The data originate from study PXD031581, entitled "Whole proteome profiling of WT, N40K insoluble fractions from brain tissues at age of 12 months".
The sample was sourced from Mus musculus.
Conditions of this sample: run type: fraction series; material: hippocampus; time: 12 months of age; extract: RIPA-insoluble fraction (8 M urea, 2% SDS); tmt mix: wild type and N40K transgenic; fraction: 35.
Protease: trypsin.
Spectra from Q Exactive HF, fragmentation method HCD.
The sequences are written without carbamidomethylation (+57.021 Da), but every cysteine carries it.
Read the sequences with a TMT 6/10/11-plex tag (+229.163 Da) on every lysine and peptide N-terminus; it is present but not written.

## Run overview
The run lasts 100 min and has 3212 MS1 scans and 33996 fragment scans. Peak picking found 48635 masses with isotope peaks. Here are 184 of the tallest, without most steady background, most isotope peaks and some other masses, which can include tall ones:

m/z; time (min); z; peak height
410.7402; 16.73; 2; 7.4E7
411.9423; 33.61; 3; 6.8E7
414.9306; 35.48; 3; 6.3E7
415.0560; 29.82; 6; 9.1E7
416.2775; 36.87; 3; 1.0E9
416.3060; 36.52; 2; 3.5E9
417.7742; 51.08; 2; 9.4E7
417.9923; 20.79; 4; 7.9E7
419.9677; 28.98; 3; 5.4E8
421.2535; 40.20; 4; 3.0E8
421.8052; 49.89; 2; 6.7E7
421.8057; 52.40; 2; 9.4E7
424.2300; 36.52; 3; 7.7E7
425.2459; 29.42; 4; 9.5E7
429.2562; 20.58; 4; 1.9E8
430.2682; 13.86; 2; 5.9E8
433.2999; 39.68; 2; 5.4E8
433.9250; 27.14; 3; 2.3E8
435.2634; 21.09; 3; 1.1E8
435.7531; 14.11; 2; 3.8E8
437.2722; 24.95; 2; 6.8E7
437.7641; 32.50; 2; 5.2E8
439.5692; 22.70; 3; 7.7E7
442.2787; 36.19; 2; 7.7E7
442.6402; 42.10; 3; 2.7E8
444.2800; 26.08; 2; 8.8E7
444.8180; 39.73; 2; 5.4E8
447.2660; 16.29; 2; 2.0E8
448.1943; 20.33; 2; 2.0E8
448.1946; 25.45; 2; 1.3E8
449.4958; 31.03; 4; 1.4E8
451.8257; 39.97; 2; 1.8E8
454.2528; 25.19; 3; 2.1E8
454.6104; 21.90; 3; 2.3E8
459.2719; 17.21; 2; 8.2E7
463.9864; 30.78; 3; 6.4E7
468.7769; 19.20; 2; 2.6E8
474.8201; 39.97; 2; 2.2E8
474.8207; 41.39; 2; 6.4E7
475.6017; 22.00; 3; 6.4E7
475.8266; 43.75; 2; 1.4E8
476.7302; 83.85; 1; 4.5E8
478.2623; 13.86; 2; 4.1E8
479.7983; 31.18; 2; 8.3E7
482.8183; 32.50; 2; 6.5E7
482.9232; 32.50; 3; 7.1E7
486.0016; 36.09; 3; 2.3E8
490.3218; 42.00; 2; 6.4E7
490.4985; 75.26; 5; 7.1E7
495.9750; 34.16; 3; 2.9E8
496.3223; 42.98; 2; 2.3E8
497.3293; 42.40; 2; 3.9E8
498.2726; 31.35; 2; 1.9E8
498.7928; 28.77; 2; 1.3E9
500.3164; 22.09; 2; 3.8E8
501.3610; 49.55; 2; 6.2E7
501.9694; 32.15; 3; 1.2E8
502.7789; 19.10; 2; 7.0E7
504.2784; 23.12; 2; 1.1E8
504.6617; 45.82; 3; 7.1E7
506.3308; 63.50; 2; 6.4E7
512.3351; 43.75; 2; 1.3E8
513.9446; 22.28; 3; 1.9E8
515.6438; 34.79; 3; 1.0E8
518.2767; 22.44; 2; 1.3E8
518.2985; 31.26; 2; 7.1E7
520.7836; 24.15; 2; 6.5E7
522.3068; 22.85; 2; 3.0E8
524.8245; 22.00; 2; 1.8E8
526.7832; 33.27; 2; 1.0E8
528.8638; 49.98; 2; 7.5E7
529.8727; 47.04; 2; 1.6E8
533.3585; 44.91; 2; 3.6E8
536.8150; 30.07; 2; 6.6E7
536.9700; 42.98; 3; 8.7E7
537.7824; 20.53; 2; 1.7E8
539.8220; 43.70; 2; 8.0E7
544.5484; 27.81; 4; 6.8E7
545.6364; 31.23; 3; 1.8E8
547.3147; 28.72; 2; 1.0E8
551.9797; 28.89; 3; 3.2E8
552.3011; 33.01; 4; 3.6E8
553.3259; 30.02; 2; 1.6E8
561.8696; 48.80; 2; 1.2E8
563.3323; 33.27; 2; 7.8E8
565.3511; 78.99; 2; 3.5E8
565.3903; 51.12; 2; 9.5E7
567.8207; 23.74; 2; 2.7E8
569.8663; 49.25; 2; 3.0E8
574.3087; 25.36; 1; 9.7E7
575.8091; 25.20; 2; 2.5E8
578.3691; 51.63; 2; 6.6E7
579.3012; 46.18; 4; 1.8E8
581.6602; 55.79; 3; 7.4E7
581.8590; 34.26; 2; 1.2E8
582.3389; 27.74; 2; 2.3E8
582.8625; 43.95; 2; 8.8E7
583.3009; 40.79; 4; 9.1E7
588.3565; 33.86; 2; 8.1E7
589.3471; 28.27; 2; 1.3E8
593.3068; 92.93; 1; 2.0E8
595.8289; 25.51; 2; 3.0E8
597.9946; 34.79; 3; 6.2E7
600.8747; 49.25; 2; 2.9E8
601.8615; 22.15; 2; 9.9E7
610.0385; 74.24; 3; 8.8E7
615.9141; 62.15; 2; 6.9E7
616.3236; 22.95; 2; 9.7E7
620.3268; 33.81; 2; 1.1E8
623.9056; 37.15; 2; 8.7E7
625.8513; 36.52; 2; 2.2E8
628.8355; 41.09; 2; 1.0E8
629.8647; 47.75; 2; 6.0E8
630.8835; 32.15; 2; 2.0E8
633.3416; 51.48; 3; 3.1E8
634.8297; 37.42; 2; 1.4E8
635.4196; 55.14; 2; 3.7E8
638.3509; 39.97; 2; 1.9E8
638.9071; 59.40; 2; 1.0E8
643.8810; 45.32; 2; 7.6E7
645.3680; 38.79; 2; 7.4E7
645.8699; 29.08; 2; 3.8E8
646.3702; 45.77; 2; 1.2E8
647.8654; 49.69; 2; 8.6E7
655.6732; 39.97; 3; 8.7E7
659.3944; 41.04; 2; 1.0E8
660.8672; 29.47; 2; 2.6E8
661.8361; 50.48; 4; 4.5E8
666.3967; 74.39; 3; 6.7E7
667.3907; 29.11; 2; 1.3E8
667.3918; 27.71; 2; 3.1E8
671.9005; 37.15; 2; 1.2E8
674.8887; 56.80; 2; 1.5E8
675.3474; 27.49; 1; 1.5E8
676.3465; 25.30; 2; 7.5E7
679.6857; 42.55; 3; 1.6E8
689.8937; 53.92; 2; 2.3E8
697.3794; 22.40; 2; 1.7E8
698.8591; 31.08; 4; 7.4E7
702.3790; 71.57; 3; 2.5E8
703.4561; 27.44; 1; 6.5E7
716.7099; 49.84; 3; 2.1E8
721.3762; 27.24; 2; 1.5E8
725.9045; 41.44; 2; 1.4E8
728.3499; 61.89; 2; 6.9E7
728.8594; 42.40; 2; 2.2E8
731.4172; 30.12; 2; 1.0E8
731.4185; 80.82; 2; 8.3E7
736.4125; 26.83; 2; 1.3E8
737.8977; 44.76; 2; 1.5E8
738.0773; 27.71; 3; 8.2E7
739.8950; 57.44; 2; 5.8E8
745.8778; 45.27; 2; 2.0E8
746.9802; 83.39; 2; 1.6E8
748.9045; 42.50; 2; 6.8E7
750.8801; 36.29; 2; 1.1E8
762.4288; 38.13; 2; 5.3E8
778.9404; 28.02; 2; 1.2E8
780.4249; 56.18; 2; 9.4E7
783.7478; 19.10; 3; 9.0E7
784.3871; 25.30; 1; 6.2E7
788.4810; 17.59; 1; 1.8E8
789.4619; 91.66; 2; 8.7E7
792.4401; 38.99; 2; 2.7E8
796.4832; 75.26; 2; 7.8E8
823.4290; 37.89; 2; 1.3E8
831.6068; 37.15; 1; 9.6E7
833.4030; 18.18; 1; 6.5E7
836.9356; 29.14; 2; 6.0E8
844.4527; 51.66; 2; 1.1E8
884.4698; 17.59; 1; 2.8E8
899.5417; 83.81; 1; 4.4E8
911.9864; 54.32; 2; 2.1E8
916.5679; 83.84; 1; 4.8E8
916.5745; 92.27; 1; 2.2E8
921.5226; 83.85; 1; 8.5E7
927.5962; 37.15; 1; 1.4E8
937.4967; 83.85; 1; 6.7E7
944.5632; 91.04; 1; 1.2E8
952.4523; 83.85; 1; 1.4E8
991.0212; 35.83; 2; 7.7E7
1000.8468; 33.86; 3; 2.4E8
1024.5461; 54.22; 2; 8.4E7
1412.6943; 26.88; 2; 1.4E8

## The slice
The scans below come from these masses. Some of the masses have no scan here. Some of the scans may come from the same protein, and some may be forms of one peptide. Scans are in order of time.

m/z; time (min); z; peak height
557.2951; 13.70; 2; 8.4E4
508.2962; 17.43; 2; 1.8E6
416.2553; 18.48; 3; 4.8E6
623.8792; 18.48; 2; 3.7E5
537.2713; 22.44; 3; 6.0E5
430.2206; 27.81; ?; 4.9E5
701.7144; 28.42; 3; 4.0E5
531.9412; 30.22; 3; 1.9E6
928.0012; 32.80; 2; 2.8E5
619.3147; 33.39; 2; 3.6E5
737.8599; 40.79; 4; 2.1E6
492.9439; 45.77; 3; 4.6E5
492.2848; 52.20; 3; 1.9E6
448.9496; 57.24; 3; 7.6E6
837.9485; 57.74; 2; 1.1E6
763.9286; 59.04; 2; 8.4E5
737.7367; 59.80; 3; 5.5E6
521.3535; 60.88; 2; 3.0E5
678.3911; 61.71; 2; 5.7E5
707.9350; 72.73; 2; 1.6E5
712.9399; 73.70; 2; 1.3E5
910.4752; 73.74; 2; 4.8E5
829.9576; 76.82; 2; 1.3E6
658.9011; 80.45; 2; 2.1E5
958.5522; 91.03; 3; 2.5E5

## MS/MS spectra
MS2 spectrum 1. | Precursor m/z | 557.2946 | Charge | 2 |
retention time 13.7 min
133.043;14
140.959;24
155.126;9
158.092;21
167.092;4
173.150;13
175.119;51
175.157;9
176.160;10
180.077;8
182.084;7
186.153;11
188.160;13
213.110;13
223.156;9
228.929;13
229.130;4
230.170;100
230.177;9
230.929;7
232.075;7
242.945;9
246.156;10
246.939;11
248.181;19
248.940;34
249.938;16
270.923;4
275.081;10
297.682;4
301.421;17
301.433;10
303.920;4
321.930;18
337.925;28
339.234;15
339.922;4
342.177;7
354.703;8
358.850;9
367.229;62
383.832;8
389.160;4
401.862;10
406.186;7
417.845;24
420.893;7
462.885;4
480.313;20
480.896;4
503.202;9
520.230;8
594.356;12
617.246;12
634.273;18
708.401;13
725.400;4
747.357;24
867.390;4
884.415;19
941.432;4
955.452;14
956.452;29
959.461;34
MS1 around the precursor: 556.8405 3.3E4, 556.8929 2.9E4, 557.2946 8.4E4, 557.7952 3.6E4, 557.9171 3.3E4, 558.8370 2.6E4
Peak labels:
| m/z | ion |
|---|---|
| 133.043 | immonium C(cam) |
| 158.092 | y1-NH3 |
| 175.119 | y1 |
| 229.130 | y2-NH3 |
| 230.170 | tag ion |
| 246.156 | y2 |
| 339.234 | a1 |
| 342.177 | INN internal |
| 354.703 | b4^2 |
| 367.229 | b1 |
| 389.160 | y3-NH3 |
| 406.186 | y3 |
| 480.313 | b2 |
| 503.202 | y4-NH3 |
| 520.230 | y4 |
| 594.356 | b3 |
| 617.246 | y5-NH3 |
| 634.273 | y5 |
| 708.401 | b4 |
| 747.357 | y6 |
Proposed peptide: HINNCAR 99%
Source protein: Protein IMPACT (Impact, O55091)

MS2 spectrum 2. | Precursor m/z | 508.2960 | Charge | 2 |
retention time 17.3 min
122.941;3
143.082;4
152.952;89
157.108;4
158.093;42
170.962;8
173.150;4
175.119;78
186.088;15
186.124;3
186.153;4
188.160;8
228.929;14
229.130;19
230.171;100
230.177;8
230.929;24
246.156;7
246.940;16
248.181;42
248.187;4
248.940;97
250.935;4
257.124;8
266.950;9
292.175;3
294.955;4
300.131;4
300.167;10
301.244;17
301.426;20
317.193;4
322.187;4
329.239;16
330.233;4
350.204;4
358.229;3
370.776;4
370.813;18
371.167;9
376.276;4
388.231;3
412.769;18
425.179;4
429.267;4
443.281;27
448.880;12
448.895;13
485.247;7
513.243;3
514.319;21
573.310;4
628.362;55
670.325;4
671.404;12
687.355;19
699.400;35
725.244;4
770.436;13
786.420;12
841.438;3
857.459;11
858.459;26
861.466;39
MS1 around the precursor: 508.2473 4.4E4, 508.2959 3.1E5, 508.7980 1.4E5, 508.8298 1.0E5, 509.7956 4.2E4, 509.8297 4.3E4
Peak labels:
| m/z | ion |
|---|---|
| 157.108 | y1-H2O |
| 158.093 | y1-NH3 |
| 175.119 | y1 |
| 229.130 | y2-NH3 |
| 230.171 | tag ion |
| 246.156 | y2 |
| 257.124 | ANA internal |
| 300.131 | NAN internal |
| 300.167 | y3-NH3 |
| 301.244 | a1 |
| 317.193 | y3 |
| 329.239 | b1 |
| 371.167 | NANA internal |
| 388.231 | y4 |
| 443.281 | b2 |
| 485.247 | y5-NH3 |
| 514.319 | b3 |
| 573.310 | y6 |
| 628.362 | b4 |
| 670.325 | y7-NH3 |
| 671.404 | a5 |
| 687.355 | y7 |
| 699.400 | b5 |
| 770.436 | b6 |
Proposed peptide: VNANAAAR 99%
Source protein: Long-chain-fatty-acid--CoA ligase ACSBG1 (Acsbg1, Q99PU5)

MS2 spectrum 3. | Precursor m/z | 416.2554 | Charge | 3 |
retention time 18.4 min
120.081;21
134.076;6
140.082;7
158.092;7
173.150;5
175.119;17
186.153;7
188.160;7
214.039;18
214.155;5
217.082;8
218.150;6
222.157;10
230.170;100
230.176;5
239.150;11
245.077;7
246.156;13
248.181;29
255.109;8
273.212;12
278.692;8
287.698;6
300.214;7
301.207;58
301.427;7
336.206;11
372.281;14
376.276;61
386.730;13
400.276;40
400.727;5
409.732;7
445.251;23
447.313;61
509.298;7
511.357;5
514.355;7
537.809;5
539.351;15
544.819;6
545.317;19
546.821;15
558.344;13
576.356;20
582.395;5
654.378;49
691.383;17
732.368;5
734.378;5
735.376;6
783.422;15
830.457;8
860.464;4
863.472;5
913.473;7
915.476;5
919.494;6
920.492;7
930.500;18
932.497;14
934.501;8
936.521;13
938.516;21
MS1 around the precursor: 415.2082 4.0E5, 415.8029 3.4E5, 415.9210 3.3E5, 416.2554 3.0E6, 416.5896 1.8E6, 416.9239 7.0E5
Peak labels:
| m/z | ion |
|---|---|
| 217.082 | DE-CO internal |
| 230.170 | tag ion |
| 245.077 | DE internal |
| 273.212 | a1 |
| 278.692 | b3^2 |
| 301.207 | b1 |
| 336.206 | b4^2 |
| 372.281 | a2 |
| 376.276 | y1 |
| 400.276 | b2 |
| 400.727 | b5^2 |
| 447.313 | y2 |
| 539.351 | b3-NH3 |
| 558.344 | y3-H2O |
| 576.356 | y3 |
| 654.378 | b4-NH3 |
| 691.383 | y4 |
| 783.422 | b5-NH3 |
| 830.457 | y5-NH3 |
Proposed peptide: AVRDEAK 99%
Source protein: Cytoskeleton-associated protein 5 (Ckap5, A2AGT5)

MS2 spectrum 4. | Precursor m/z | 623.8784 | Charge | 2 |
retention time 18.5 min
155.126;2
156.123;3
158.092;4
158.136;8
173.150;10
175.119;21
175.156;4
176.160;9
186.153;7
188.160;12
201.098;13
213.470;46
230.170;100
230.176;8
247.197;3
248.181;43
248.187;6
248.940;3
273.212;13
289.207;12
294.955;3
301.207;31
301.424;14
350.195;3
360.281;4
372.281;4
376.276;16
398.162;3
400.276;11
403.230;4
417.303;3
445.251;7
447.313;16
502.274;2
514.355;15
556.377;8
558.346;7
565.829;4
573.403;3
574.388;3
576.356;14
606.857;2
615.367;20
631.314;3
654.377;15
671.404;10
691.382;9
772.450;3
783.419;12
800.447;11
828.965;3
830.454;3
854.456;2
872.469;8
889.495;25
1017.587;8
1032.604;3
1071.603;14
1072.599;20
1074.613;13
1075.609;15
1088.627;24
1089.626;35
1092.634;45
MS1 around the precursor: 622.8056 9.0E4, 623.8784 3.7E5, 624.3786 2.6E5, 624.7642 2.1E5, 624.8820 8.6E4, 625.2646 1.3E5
The same neutral mass as scan 3, in a different charge state and at about the same time. Shared peaks include that scan's b1, b2, y1, y2, y3 and y4.
Peak labels:
| m/z | ion |
|---|---|
| 230.170 | tag ion |
| 273.212 | a1 |
| 301.207 | b1 |
| 372.281 | a2 |
| 376.276 | y1 |
| 400.276 | b2 |
| 447.313 | y2 |
| 556.377 | b3 |
| 558.346 | y3-H2O |
| 576.356 | y3 |
| 615.367 | prec-NH3^2 |
| 654.377 | b4-NH3 |
| 671.404 | b4 |
| 691.382 | y4 |
| 772.450 | a5 |
| 783.419 | b5-NH3 |
| 800.447 | b5 |
| 830.454 | y5-NH3 |
| 854.456 | b6-NH3 |
Proposed peptide: AVRDEAK 99%
Source protein: Cytoskeleton-associated protein 5 (Ckap5, A2AGT5)

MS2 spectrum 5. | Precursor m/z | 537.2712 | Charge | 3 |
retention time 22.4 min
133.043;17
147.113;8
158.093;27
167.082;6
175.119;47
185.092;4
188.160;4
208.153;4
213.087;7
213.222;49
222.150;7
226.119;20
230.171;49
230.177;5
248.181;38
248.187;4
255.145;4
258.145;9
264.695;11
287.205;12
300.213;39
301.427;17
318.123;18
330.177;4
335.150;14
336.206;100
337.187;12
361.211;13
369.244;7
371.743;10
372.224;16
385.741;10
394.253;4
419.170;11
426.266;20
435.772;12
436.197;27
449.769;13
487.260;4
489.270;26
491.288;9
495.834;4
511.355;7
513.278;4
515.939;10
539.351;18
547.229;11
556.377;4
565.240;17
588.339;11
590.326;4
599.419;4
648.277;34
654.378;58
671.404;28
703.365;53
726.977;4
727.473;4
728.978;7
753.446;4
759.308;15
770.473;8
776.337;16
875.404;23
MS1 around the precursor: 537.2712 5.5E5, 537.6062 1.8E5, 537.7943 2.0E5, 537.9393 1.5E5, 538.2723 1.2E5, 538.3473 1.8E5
Peak labels:
| m/z | ion |
|---|---|
| 133.043 | immonium C(cam) |
| 158.093 | y1-NH3 |
| 175.119 | y1 |
| 222.150 | b2^2 |
| 230.171 | tag ion |
| 318.123 | y2-NH3 |
| 335.150 | y2 |
| 336.206 | b4^2 |
| 385.741 | b5^2 |
| 419.170 | y3-NH3 |
| 426.266 | b2-NH3 |
| 436.197 | y3 |
| 449.769 | b6^2 |
| 515.939 | prec-CH4SO^3 |
| 539.351 | b3-NH3 |
| 547.229 | y4-H2O |
| 556.377 | b3 |
| 565.240 | y4 |
| 648.277 | y5-CH4SO |
| 654.378 | b4-NH3 |
| 671.404 | b4 |
| 753.446 | b5-NH3 |
| 770.473 | b5 |
| 776.337 | y6-CH4SO |
| 875.404 | y7-CH4SO |
Proposed peptide: RGLDVQM[+15.9949]ETCR 99%
Source protein: Non-homologous end joining factor IFFO1 (Iffo1, Q8BXL9) (or a close relative)

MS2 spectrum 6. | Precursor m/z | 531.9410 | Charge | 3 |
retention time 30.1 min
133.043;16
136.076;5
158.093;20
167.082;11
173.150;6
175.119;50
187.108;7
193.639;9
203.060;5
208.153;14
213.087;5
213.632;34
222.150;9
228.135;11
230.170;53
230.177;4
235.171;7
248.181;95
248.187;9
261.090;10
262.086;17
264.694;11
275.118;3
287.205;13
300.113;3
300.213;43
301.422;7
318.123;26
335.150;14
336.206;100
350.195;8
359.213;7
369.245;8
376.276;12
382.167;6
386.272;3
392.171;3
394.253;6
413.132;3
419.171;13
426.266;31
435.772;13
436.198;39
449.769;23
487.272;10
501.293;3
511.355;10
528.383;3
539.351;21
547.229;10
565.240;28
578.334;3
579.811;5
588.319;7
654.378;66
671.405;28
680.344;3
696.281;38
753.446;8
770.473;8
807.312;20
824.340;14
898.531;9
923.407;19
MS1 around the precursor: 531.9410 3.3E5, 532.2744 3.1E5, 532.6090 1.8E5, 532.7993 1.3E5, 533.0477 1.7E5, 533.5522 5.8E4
Against scan 5, the neutral mass is about 15.99 Da lighter. Shared peaks include that scan's b4, b4^2, b5, b6^2, y1, y2, y3 and y4.
Peak labels:
| m/z | ion |
|---|---|
| 133.043 | immonium C(cam) |
| 158.093 | y1-NH3 |
| 175.119 | y1 |
| 193.639 | b1^2 |
| 222.150 | b2^2 |
| 228.135 | VQ internal |
| 230.170 | tag ion |
| 261.090 | ME internal |
| 262.086 | TC internal |
| 318.123 | y2-NH3 |
| 335.150 | y2 |
| 336.206 | b4^2 |
| 386.272 | b1 |
| 419.171 | y3-NH3 |
| 426.266 | b2-NH3 |
| 436.198 | y3 |
| 449.769 | b6^2 |
| 528.383 | a3 |
| 539.351 | b3-NH3 |
| 547.229 | y4-H2O |
| 565.240 | y4 |
| 579.811 | b8^2 |
| 654.378 | b4-NH3 |
| 671.405 | b4 |
| 696.281 | y5 |
| 753.446 | b5-NH3 |
| 770.473 | b5 |
| 807.312 | y6-NH3 |
| 824.340 | y6 |
| 898.531 | b6 |
| 923.407 | y7 |
Proposed peptide: RGLDVQMETCR 99%
Source protein: Non-homologous end joining factor IFFO1 (Iffo1, Q8BXL9) (or a close relative)

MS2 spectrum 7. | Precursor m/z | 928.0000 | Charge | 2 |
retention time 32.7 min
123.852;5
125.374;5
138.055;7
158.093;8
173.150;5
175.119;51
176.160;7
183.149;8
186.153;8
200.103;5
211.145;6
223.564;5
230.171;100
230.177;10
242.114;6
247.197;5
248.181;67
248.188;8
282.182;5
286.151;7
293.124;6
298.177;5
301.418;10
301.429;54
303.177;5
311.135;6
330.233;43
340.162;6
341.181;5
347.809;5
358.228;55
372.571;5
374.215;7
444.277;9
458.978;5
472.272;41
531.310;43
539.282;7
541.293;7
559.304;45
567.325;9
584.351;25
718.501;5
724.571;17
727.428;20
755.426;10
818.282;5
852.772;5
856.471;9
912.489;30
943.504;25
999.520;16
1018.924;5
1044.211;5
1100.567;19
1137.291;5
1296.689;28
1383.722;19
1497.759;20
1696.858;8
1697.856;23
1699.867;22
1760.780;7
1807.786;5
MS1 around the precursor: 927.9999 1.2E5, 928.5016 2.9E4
Peak labels:
| m/z | ion |
|---|---|
| 158.093 | y1-NH3 |
| 175.119 | y1 |
| 183.149 | PL-CO internal |
| 200.103 | AQ internal |
| 211.145 | PL internal |
| 230.171 | tag ion |
| 242.114 | SPG internal |
| 282.182 | PLA internal |
| 286.151 | y2-NH3 |
| 298.177 | PVT internal |
| 303.177 | y2 |
| 330.233 | a1 |
| 358.228 | b1 |
| 374.215 | y3 |
| 444.277 | a2 |
| 472.272 | b2 |
| 531.310 | a3 |
| 539.282 | PVTSPG internal |
| 541.293 | b3-H2O |
| 559.304 | b3 |
| 567.325 | y5-NH3 |
| 584.351 | y5 |
| 727.428 | a5 |
| 755.426 | b5 |
| 856.471 | b6 |
| 912.489 | y9 |
| 943.504 | b7 |
| 999.520 | y10 |
| 1100.567 | y11 |
| 1296.689 | y13 |
| 1383.722 | y14 |
| 1497.759 | y15 |
Proposed peptide: QNSPVTSPGSSPLAQR 99%
Source protein: E3 ubiquitin-protein ligase CBL-B (Cblb, Q3TTA7)

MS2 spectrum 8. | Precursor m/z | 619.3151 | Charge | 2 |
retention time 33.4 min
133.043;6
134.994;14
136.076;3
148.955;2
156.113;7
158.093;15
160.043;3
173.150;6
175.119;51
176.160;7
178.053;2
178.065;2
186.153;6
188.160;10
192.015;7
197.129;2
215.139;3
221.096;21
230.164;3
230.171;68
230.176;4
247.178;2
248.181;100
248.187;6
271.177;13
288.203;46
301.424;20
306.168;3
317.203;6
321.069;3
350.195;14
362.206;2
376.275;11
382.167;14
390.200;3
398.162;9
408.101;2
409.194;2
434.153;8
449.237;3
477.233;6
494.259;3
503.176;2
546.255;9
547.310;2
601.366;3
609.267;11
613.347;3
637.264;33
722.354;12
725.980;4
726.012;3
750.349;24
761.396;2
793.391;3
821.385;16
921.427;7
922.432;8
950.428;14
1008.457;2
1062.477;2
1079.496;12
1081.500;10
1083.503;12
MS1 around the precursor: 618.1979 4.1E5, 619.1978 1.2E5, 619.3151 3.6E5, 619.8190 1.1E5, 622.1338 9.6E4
Peak labels:
| m/z | ion |
|---|---|
| 133.043 | immonium C(cam) |
| 158.093 | y1-NH3 |
| 175.119 | y1 |
| 230.171 | tag ion |
| 271.177 | y2-NH3 |
| 288.203 | y2 |
| 317.203 | b1 |
| 434.153 | CCL internal |
| 449.237 | a2 |
| 477.233 | b2 |
| 601.366 | y5 |
| 609.267 | a3 |
| 637.264 | b3 |
| 722.354 | a4 |
| 750.349 | b4 |
| 761.396 | y6 |
| 793.391 | a5 |
| 821.385 | b5 |
| 921.427 | y7 |
| 922.432 | a6 |
| 950.428 | b6 |
Proposed peptide: SCCLAEIR 99%
Source protein: Guanine nucleotide exchange factor VAV3 (Vav3, Q9R0C8)

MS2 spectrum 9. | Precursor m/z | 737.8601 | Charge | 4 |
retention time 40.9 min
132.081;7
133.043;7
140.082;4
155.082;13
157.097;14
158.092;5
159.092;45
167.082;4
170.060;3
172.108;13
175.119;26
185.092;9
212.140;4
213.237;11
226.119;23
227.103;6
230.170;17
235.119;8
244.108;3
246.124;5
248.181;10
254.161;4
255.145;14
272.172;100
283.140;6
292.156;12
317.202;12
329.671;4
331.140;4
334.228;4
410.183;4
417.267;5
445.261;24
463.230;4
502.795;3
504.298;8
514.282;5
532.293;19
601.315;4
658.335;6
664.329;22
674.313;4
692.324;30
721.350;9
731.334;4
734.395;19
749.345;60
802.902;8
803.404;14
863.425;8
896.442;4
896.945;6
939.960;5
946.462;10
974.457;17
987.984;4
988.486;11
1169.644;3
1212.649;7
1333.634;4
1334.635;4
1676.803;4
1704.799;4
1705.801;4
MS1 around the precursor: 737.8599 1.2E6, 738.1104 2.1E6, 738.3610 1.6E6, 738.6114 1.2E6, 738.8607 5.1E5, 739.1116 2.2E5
Peak labels: no ion series assigned
Proposed peptide: unidentified

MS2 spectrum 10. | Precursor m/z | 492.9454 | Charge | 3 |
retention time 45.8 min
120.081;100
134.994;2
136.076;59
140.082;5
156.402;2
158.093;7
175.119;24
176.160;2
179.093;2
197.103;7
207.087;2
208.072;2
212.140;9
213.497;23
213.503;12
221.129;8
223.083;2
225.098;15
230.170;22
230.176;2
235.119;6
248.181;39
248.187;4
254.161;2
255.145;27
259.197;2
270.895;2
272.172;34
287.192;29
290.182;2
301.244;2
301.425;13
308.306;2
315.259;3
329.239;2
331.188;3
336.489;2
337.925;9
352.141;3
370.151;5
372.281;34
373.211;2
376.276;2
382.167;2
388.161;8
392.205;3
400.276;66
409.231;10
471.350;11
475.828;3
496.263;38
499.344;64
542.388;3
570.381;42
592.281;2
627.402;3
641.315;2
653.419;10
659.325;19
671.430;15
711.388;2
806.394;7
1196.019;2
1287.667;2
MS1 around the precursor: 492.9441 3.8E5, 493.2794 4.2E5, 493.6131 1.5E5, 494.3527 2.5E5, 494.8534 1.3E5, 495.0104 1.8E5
Peak labels:
| m/z | ion |
|---|---|
| 120.081 | immonium F |
| 136.076 | immonium Y |
| 158.093 | y1-NH3 |
| 175.119 | y1 |
| 197.103 | SH-CO internal |
| 207.087 | SH-H2O internal |
| 225.098 | SH internal |
| 230.170 | tag ion |
| 235.119 | HP internal |
| 254.161 | y2-H2O |
| 255.145 | y2-NH3 |
| 259.197 | a1 |
| 272.172 | y2 |
| 287.192 | b1 |
| 370.151 | YSH-H2O internal |
| 372.281 | a2 |
| 388.161 | YSH internal |
| 392.205 | y3-NH3 |
| 400.276 | b2 |
| 409.231 | y3 |
| 471.350 | a3 |
| 496.263 | y4 |
| 499.344 | b3 |
| 542.388 | a4 |
| 570.381 | b4 |
| 641.315 | y5-H2O |
| 653.419 | b5-H2O |
| 659.325 | y5 |
| 671.430 | b5 |
| 806.394 | y6 |
Proposed peptide: GIVATFYSHPR 99%
Source protein: Phosphatidylinositol-glycan-specific phospholipase D (Gpld1, O70362)

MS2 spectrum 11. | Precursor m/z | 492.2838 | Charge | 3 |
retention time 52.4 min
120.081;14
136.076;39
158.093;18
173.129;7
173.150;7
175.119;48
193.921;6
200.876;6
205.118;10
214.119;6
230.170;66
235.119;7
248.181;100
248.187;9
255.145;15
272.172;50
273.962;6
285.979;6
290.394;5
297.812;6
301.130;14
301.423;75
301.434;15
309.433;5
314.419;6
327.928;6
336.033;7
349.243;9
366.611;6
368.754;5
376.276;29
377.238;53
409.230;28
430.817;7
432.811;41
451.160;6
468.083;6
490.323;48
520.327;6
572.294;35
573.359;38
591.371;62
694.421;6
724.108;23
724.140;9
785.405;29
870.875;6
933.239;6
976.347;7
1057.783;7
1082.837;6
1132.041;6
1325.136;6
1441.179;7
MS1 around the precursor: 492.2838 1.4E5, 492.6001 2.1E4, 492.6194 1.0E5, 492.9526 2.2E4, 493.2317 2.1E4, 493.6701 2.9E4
Peak labels:
| m/z | ion |
|---|---|
| 120.081 | immonium F |
| 136.076 | immonium Y |
| 158.093 | y1-NH3 |
| 175.119 | y1 |
| 205.118 | y3^2 |
| 214.119 | VGG internal |
| 230.170 | tag ion |
| 235.119 | HP internal |
| 255.145 | y2-NH3 |
| 272.172 | y2 |
| 301.130 | YH internal |
| 349.243 | a1 |
| 377.238 | b1 |
| 409.230 | y3 |
| 490.323 | b2 |
| 572.294 | y4 |
| 573.359 | b3-H2O |
| 591.371 | b3 |
| 785.405 | y7 |
Proposed peptide: FLTVGGVYHPR 99%
Source protein: Glutathione S-transferase 3, mitochondrial (Mgst3, Q9CPU4)

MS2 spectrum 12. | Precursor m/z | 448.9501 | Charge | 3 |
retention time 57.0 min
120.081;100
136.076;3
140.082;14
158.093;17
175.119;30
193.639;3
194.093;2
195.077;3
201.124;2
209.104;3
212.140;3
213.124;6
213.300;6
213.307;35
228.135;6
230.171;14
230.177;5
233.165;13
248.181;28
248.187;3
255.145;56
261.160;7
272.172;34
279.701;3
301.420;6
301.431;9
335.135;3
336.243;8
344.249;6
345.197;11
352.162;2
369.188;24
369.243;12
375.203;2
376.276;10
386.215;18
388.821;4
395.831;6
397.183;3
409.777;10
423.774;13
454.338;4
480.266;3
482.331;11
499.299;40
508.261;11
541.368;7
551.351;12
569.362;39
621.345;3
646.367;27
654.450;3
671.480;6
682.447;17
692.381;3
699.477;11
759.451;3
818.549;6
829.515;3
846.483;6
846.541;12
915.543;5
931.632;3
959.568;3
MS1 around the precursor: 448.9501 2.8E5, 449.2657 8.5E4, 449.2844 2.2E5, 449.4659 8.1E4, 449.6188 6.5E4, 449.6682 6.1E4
Peak labels:
| m/z | ion |
|---|---|
| 120.081 | immonium F |
| 158.093 | y1-NH3 |
| 175.119 | y1 |
| 193.639 | b1^2 |
| 201.124 | LS internal |
| 228.135 | LN internal |
| 230.171 | tag ion |
| 233.165 | LF-CO internal |
| 255.145 | y2-NH3 |
| 261.160 | LF internal |
| 272.172 | y2 |
| 369.188 | y3-NH3 |
| 375.203 | FLN internal |
| 386.215 | y3 |
| 423.774 | b5^2 |
| 482.331 | b2-NH3 |
| 499.299 | y4 |
| 569.362 | b3-NH3 |
| 646.367 | y5 |
| 671.480 | a4 |
| 682.447 | b4-NH3 |
| 699.477 | b4 |
| 759.451 | y6 |
| 818.549 | a5 |
| 829.515 | b5-NH3 |
| 846.483 | y7 |
| 846.541 | b5 |
| 959.568 | y8 |
Proposed peptide: RLSLFLNPR 99%
Source protein: Myeloid differentiation primary response protein MyD88 (Myd88, P22366)

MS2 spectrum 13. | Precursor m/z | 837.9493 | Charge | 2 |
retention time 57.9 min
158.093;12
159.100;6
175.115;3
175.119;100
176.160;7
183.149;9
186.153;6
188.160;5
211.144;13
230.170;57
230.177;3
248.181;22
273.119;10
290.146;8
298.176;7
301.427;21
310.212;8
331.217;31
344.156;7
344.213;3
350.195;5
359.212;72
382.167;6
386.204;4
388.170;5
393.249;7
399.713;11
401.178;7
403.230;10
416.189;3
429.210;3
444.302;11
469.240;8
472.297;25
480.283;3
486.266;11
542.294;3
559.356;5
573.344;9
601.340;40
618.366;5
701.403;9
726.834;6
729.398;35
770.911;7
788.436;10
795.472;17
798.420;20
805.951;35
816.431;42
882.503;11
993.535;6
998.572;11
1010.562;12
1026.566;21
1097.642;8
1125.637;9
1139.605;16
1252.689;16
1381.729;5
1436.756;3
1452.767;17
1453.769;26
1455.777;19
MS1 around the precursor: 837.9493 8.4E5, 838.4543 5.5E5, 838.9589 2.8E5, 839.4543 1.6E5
Peak labels:
| m/z | ion |
|---|---|
| 158.093 | y1-NH3 |
| 175.119 | y1 |
| 183.149 | PL-CO internal |
| 211.144 | PL internal |
| 230.170 | tag ion |
| 273.119 | y2-NH3 |
| 290.146 | y2 |
| 298.176 | SPL internal |
| 310.212 | PLV internal |
| 331.217 | a1 |
| 359.212 | b1 |
| 386.204 | y3-NH3 |
| 403.230 | y3 |
| 444.302 | a2 |
| 472.297 | b2 |
| 486.266 | y4-CH4SO |
| 573.344 | a3 |
| 601.340 | b3 |
| 701.403 | a4 |
| 729.398 | b4 |
| 788.436 | a5 |
| 795.472 | y7-CH4SO |
| 798.420 | b5-H2O |
| 805.951 | prec-CH4SO^2 |
| 816.431 | b5 |
| 882.503 | y8-CH4SO |
| 998.572 | a7 |
| 1010.562 | y9-CH4SO |
| 1026.566 | b7 |
| 1097.642 | a8 |
| 1125.637 | b8 |
| 1139.605 | y10-CH4SO |
| 1252.689 | y11-CH4SO |
Proposed peptide: EIEQSPLVM[+15.9949]LDR 99%
Source protein: Diacylglycerol kinase gamma (Dgkg, Q91WG7)

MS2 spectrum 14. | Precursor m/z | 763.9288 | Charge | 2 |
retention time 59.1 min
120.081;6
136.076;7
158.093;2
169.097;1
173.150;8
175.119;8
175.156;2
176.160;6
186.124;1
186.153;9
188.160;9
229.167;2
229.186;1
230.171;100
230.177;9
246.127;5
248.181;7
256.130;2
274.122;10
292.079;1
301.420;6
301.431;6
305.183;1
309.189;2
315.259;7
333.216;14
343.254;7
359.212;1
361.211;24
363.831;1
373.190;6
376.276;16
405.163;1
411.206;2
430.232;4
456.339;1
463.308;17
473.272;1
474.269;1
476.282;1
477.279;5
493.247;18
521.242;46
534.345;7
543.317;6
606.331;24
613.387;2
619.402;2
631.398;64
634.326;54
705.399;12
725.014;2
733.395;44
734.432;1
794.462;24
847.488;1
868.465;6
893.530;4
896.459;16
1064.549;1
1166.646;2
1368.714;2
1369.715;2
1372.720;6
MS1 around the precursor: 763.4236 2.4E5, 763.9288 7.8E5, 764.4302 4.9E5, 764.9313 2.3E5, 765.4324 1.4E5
Peak labels:
| m/z | ion |
|---|---|
| 136.076 | immonium Y |
| 169.097 | PA internal |
| 230.171 | tag ion |
| 246.127 | CL-CO internal |
| 256.130 | PAS internal |
| 274.122 | CL internal |
| 333.216 | a1 |
| 361.211 | b1 |
| 373.190 | CLV internal |
| 376.276 | y1 |
| 463.308 | y2 |
| 493.247 | a2 |
| 521.242 | b2 |
| 534.345 | y3 |
| 606.331 | a3 |
| 613.387 | y4-H2O |
| 631.398 | y4 |
| 634.326 | b3 |
| 705.399 | a4 |
| 733.395 | b4 |
| 794.462 | y5 |
| 868.465 | a5 |
| 893.530 | y6 |
| 896.459 | b5 |
| 1064.549 | b7 |
| 1166.646 | y8 |
Proposed peptide: MCLVYPASK 99%
Source protein: Cytoskeleton-associated protein 5 (Ckap5, A2AGT5)

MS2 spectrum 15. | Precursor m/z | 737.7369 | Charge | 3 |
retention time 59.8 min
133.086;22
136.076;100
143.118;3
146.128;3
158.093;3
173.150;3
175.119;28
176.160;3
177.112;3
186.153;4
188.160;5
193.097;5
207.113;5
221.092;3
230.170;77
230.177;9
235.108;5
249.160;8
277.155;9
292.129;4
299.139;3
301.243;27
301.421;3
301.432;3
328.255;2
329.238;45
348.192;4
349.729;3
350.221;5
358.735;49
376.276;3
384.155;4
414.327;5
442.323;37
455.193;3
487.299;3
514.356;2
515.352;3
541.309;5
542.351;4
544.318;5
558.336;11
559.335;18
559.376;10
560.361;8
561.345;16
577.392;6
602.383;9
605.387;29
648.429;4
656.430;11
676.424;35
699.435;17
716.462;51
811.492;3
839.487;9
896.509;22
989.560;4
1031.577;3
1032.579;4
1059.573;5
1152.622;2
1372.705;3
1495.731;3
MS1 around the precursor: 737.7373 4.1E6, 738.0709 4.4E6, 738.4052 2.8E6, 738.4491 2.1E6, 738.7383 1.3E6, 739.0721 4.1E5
Peak labels:
| m/z | ion |
|---|---|
| 136.076 | immonium Y |
| 158.093 | y1-NH3 |
| 175.119 | y1 |
| 193.097 | YG-CO internal |
| 207.113 | YA-CO internal |
| 221.092 | YG internal |
| 230.170 | tag ion |
| 235.108 | YA internal |
| 249.160 | LY-CO internal |
| 277.155 | LY internal |
| 292.129 | AYG internal |
| 301.243 | a1 |
| 329.238 | b1 |
| 348.192 | LYA internal |
| 349.729 | y4-H2O^2 |
| 350.221 | y4-NH3^2 |
| 358.735 | y4^2 |
| 384.155 | YGY internal |
| 414.327 | a2 |
| 442.323 | b2 |
| 455.193 | YAYG internal |
| 515.352 | y2-NH3 |
| 542.351 | PSK internal |
| 577.392 | a3 |
| 602.383 | y3-NH3 |
| 605.387 | b3 |
| 648.429 | a4 |
| 676.424 | b4 |
| 699.435 | y4-NH3 |
| 716.462 | y4 |
| 811.492 | a5 |
| 839.487 | b5 |
| 896.509 | b6 |
| 989.560 | y7 |
| 1031.577 | a7 |
| 1032.579 | a7 iso1 |
| 1059.573 | b7 |
| 1152.622 | y8 |
| 1372.705 | y10 |
| 1495.731 | b11 |
Proposed peptide: VLYAYGYYTGDPSKR 99%
Source protein: Glutathione S-transferase 3, mitochondrial (Mgst3, Q9CPU4)

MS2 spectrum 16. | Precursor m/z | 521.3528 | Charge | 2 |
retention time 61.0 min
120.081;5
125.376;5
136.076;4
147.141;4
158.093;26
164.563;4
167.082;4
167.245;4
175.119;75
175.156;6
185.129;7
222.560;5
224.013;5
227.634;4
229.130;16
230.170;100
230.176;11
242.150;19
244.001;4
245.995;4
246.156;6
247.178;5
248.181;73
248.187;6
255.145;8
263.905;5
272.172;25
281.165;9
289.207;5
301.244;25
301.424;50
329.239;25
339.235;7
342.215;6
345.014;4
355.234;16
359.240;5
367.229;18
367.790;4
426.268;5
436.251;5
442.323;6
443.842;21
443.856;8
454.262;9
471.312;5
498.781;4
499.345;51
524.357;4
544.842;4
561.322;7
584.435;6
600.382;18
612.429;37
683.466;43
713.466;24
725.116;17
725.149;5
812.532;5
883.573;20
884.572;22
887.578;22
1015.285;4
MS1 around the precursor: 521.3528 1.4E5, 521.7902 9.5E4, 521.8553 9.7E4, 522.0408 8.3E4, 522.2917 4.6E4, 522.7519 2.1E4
Peak labels:
| m/z | ion |
|---|---|
| 158.093 | y1-NH3 |
| 175.119 | y1 |
| 229.130 | y2-NH3 |
| 230.170 | tag ion |
| 242.150 | GIA internal |
| 246.156 | y2 |
| 301.244 | a1 |
| 329.239 | b1 |
| 342.215 | y3-NH3 |
| 355.234 | LGIA internal |
| 359.240 | y3 |
| 442.323 | b2 |
| 499.345 | b3 |
| 584.435 | a4 |
| 600.382 | y6 |
| 612.429 | b4 |
| 683.466 | b5 |
| 713.466 | y7 |
Proposed peptide: VLGIAIAR 99%
Source protein: Guanine nucleotide exchange factor VAV3 (Vav3, Q9R0C8)

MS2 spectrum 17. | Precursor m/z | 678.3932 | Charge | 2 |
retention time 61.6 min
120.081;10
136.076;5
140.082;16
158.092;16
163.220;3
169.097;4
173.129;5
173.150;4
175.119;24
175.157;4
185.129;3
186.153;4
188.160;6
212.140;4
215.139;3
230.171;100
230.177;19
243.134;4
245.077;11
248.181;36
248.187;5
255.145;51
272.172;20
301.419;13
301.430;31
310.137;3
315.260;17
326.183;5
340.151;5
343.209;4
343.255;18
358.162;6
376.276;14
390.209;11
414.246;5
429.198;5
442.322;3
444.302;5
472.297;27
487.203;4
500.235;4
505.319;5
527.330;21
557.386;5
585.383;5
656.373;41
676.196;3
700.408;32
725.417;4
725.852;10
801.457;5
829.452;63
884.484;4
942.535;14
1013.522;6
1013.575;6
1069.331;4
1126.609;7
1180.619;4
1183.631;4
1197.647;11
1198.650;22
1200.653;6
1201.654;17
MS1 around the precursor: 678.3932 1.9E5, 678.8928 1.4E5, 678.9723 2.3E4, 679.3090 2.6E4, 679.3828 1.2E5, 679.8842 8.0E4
Peak labels:
| m/z | ion |
|---|---|
| 158.092 | y1-NH3 |
| 169.097 | AP internal |
| 175.119 | y1 |
| 185.129 | IA internal |
| 215.139 | EI-CO internal |
| 230.171 | tag ion |
| 243.134 | EI internal |
| 245.077 | DE internal |
| 255.145 | y2-NH3 |
| 272.172 | y2 |
| 315.260 | a1 |
| 326.183 | y3-NH3 |
| 340.151 | EID-H2O internal |
| 343.209 | y3 |
| 343.255 | b1 |
| 358.162 | EID internal |
| 414.246 | y4 |
| 429.198 | DEIA internal |
| 444.302 | a2 |
| 472.297 | b2 |
| 487.203 | EIDE internal |
| 527.330 | y5 |
| 557.386 | a3 |
| 585.383 | b3 |
| 656.373 | y6 |
| 700.408 | b4 |
| 801.457 | a5 |
| 829.452 | b5 |
| 884.484 | y8 |
| 942.535 | b6 |
| 1013.522 | y9 |
| 1013.575 | b7 |
Proposed peptide: LEIDEIAAPR 99%
Source protein: N(6)-adenosine-methyltransferase non-catalytic subunit METTL14 (Mettl14, Q3UIK4)

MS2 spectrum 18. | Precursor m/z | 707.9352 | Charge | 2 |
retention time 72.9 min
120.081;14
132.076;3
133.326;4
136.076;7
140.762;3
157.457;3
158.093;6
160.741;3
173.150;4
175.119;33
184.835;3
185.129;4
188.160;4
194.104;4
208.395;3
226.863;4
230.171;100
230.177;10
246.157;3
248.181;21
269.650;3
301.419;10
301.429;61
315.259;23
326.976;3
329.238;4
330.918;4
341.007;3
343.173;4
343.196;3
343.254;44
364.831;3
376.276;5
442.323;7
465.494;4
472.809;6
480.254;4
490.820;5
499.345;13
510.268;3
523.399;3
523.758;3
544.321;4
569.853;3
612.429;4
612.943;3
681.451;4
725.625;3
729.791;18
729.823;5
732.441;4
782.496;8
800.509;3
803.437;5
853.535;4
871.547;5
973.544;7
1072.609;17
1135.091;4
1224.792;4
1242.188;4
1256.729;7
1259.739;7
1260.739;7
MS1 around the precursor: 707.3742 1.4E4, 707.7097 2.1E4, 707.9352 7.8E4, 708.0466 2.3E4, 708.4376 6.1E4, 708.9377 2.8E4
Peak labels:
| m/z | ion |
|---|---|
| 158.093 | y1-NH3 |
| 175.119 | y1 |
| 230.171 | tag ion |
| 246.157 | y2 |
| 315.259 | a1 |
| 343.173 | y3-NH3 |
| 343.254 | b1 |
| 442.323 | b2 |
| 499.345 | b3 |
| 544.321 | y5 |
| 612.429 | b4 |
| 681.451 | b5-H2O |
| 782.496 | b6-H2O |
| 800.509 | b6 |
| 803.437 | y8 |
| 853.535 | b7-H2O |
| 871.547 | b7 |
| 973.544 | y10 |
| 1072.609 | y11 |
Proposed peptide: IVGLSTALANAR 99%
Source protein: Activating signal cointegrator 1 complex subunit 3 (Ascc3, E9PZJ8)

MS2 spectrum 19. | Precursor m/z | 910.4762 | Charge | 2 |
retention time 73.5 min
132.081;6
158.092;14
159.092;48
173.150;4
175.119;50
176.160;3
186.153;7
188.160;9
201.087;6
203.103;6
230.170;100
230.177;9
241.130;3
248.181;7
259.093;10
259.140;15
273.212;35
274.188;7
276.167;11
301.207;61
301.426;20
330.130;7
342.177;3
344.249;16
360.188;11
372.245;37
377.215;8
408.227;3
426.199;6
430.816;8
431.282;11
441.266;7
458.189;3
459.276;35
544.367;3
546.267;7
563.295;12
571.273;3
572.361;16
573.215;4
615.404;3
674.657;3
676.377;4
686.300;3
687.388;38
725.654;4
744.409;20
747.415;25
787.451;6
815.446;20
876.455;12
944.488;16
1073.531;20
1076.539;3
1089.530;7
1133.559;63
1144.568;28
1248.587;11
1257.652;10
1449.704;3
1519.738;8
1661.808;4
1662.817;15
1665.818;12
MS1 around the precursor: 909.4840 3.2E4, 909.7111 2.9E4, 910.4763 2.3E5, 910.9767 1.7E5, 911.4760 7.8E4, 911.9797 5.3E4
Peak labels:
| m/z | ion |
|---|---|
| 158.092 | y1-NH3 |
| 159.092 | immonium W |
| 175.119 | y1 |
| 201.087 | AE internal |
| 203.103 | TT internal |
| 230.170 | tag ion |
| 259.093 | EE internal |
| 259.140 | y2-NH3 |
| 273.212 | a1 |
| 276.167 | y2 |
| 301.207 | b1 |
| 330.130 | AEE internal |
| 344.249 | a2 |
| 360.188 | y3-NH3 |
| 372.245 | b2 |
| 377.215 | y3 |
| 431.282 | a3 |
| 441.266 | b3-H2O |
| 459.276 | b3 |
| 544.367 | a4 |
| 546.267 | y4-NH3 |
| 563.295 | y4 |
| 572.361 | b4 |
| 676.377 | y5 |
| 687.388 | b5 |
| 744.409 | b6 |
| 747.415 | y6 |
| 787.451 | a7 |
| 815.446 | b7 |
| 876.455 | y7 |
| 944.488 | b8 |
| 1073.531 | b9 |
| 1076.539 | y9 |
| 1133.559 | y10 |
| 1144.568 | b10 |
| 1248.587 | y11 |
| 1257.652 | b11 |
| 1519.738 | y14 |
Proposed peptide: AASLDGAEEALWTTR 99%
Source protein: Long-chain-fatty-acid--CoA ligase ACSBG1 (Acsbg1, Q99PU5)

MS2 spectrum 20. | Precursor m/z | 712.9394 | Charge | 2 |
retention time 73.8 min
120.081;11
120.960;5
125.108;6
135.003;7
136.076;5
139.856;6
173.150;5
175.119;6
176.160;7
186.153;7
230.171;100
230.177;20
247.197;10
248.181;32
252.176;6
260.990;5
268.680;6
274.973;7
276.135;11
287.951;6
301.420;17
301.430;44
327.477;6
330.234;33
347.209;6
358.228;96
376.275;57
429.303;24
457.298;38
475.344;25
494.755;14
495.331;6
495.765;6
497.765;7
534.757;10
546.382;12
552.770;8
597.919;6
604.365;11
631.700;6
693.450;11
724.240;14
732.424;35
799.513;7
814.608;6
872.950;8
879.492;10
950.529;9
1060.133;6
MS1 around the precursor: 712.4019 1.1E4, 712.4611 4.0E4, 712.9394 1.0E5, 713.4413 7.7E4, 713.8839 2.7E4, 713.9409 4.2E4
Peak labels:
| m/z | ion |
|---|---|
| 120.081 | immonium F |
| 230.171 | tag ion |
| 276.135 | FQ internal |
| 330.234 | a1 |
| 358.228 | b1 |
| 376.275 | y1 |
| 429.303 | a2 |
| 457.298 | b2 |
| 475.344 | y2 |
| 546.382 | y3 |
| 604.365 | b3 |
| 693.450 | y4 |
| 732.424 | b4 |
| 879.492 | b5 |
| 950.529 | b6 |
Proposed peptide: QVFQFAVK 99%
Source protein: Histone-lysine N-methyltransferase EZH1 (Ezh1, P70351)

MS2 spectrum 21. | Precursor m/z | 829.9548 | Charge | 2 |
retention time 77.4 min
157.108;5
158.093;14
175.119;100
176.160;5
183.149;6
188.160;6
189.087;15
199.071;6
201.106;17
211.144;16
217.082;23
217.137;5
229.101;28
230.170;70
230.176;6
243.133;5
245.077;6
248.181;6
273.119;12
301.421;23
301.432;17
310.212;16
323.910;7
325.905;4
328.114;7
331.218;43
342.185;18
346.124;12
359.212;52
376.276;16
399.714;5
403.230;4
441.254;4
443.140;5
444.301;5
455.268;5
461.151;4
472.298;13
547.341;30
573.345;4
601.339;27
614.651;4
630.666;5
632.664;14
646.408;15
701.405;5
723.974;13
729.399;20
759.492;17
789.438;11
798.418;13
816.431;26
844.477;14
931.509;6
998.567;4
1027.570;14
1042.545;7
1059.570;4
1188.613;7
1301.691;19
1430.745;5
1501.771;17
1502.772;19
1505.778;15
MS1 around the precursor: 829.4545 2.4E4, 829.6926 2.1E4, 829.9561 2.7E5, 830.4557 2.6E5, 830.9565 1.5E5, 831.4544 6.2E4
Relative to scan 13, the neutral mass is about 15.99 Da lighter. Recurring here: that scan's b1, b2, b3, b4, b5, y1 and y3.
Peak labels:
| m/z | ion |
|---|---|
| 157.108 | y1-H2O |
| 158.093 | y1-NH3 |
| 175.119 | y1 |
| 230.170 | tag ion |
| 273.119 | y2-NH3 |
| 310.212 | PLV internal |
| 331.218 | a1 |
| 359.212 | b1 |
| 403.230 | y3 |
| 441.254 | PLVM internal |
| 444.301 | a2 |
| 472.298 | b2 |
| 573.345 | a3 |
| 601.339 | b3 |
| 701.405 | a4 |
| 729.399 | b4 |
| 798.418 | b5-H2O |
| 816.431 | b5 |
Proposed peptide: EIEQSPLVMLDR 99%
Source protein: Diacylglycerol kinase gamma (Dgkg, Q91WG7)

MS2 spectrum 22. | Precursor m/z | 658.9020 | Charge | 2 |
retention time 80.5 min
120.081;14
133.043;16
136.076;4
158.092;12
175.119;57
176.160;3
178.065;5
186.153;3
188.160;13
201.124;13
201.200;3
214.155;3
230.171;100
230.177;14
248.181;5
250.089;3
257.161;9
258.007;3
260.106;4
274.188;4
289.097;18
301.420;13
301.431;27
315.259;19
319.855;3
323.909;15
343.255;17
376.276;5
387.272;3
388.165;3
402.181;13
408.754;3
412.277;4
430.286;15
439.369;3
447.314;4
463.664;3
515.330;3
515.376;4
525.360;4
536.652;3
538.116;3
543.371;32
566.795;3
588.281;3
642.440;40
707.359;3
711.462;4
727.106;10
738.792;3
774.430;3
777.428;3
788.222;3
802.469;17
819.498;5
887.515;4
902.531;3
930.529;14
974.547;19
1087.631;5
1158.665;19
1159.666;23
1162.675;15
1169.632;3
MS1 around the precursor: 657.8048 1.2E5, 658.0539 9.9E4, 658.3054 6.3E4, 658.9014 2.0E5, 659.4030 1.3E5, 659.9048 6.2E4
Peak labels:
| m/z | ion |
|---|---|
| 133.043 | immonium C(cam) |
| 158.092 | y1-NH3 |
| 175.119 | y1 |
| 201.124 | SL internal |
| 230.171 | tag ion |
| 257.161 | y2-NH3 |
| 260.106 | VC internal |
| 274.188 | y2 |
| 289.097 | CQ internal |
| 315.259 | a1 |
| 343.255 | b1 |
| 387.272 | y3 |
| 388.165 | VCQ internal |
| 402.181 | CQI internal |
| 412.277 | b2-H2O |
| 430.286 | b2 |
| 515.330 | y4 |
| 515.376 | a3 |
| 525.360 | b3-H2O |
| 543.371 | b3 |
| 642.440 | b4 |
| 774.430 | y6 |
| 802.469 | b5 |
| 887.515 | y7 |
| 902.531 | a6 |
| 930.529 | b6 |
| 974.547 | y8 |
Proposed peptide: ISLVCQIVR 99%
Source protein: Dedicator of cytokinesis protein 5 (Dock5, B2RY04)

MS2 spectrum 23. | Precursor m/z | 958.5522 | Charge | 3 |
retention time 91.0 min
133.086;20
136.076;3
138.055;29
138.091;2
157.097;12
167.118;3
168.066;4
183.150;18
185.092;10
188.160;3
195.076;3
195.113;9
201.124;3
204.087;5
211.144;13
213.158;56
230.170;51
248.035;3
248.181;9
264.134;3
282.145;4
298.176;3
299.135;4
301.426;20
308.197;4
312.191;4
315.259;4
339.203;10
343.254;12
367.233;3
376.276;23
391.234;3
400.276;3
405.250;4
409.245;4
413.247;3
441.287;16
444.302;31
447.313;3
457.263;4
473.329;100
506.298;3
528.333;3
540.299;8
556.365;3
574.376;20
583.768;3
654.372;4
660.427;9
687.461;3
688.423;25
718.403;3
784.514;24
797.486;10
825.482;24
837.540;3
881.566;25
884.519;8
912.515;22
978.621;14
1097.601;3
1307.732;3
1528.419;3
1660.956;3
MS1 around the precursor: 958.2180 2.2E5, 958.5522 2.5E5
Peak labels:
| m/z | ion |
|---|---|
| 157.097 | SP-CO internal |
| 167.118 | PP-CO internal |
| 183.150 | PL-CO internal |
| 185.092 | SP internal |
| 195.113 | PP internal |
| 201.124 | LS internal |
| 211.144 | PL internal |
| 230.170 | tag ion |
| 264.134 | PSP-H2O internal |
| 282.145 | PSP internal |
| 298.176 | SPL internal |
| 308.197 | PPL internal |
| 312.191 | PLT internal |
| 315.259 | a1 |
| 339.203 | PLQ internal |
| 343.254 | b1 |
| 376.276 | y1 |
| 405.250 | PPPL internal |
| 409.245 | PPLT internal |
| 413.247 | b5^2 |
| 441.287 | y6^2 |
| 444.302 | b2 |
| 473.329 | y2 |
| 506.298 | PPPLT internal |
| 556.365 | y3-H2O |
| 574.376 | y3 |
| 660.427 | a4 |
| 687.461 | y4 |
| 688.423 | b4 |
| 784.514 | y5 |
| 797.486 | a5 |
| 825.482 | b5 |
| 881.566 | y6 |
| 884.519 | a6 |
| 912.515 | b6 |
| 978.621 | y7 |
Proposed peptide: LTPFHSPSPLQSTALSPPPLTPK selected as M+2 75%; alternatively LTPFHSPSPLQ[+0.9840]STALSPPPLTPK selected as M+1 20%
Source protein: Dedicator of cytokinesis protein 5 (Dock5, B2RY04)

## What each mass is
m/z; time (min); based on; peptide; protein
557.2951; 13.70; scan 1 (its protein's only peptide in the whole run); HINNCAR; Impact (rests on one peptide)
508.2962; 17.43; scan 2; VNANAAAR; Acsbg1
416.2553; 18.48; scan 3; AVRDEAK; Ckap5
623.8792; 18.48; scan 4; AVRDEAK; Ckap5
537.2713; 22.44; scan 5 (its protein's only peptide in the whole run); RGLDVQM[+15.9949]ETCR; Iffo1 (or a close relative) (rests on one peptide)
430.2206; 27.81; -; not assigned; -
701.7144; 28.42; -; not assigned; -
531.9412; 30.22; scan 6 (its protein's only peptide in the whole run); RGLDVQMETCR; Iffo1 (or a close relative) (rests on one peptide)
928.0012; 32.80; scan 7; QNSPVTSPGSSPLAQR; Cblb
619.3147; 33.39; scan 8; SCCLAEIR; Vav3
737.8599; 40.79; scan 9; not assigned; -
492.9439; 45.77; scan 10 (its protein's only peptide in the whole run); GIVATFYSHPR; Gpld1 (rests on one peptide)
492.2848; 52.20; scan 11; FLTVGGVYHPR; Mgst3
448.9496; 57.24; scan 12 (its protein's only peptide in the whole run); RLSLFLNPR; Myd88 (rests on one peptide)
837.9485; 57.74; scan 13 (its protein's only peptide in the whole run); EIEQSPLVM[+15.9949]LDR; Dgkg (rests on one peptide)
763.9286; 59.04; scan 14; MCLVYPASK; Ckap5
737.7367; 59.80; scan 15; VLYAYGYYTGDPSKR; Mgst3
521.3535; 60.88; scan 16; VLGIAIAR; Vav3
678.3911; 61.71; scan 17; LEIDEIAAPR; Mettl14
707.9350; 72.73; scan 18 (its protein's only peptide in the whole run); IVGLSTALANAR; Ascc3 (rests on one peptide)
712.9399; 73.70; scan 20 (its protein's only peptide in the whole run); QVFQFAVK; Ezh1 (rests on one peptide)
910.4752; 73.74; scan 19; AASLDGAEEALWTTR; Acsbg1
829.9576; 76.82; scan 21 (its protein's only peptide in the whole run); EIEQSPLVMLDR; Dgkg (rests on one peptide)
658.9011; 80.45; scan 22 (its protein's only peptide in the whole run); ISLVCQIVR; Dock5 (rests on one peptide)
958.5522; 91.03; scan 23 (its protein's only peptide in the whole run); LTPFHSPSPLQSTALSPPPLTPK selected as M+2 (uncertain); Dock5 (rests on one peptide)

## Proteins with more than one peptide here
- Scans 2 and 19: 2 peptides of Long-chain-fatty-acid--CoA ligase ACSBG1 (Acsbg1, Q99PU5). These scans cover residues 68-82 and 665-672 of its 721 residues.
- Scans 3, 4 and 14: 2 peptides of Cytoskeleton-associated protein 5 (Ckap5, A2AGT5). These scans cover residues 179-185 and 1316-1324 of its 2032 residues.
- Scans 8 and 16: 2 peptides of Guanine nucleotide exchange factor VAV3 (Vav3, Q9R0C8). These scans cover residues 194-201 and 789-796 of its 847 residues.
- Scans 11 and 15: 2 peptides of Glutathione S-transferase 3, mitochondrial (Mgst3, Q9CPU4). These scans cover residues 74-84 and 98-112 of its 153 residues.
- Scans 22 and 23: 2 peptides of Dedicator of cytokinesis protein 5 (Dock5, B2RY04). These scans cover residues 294-302 and 1773-1795 of its 1868 residues.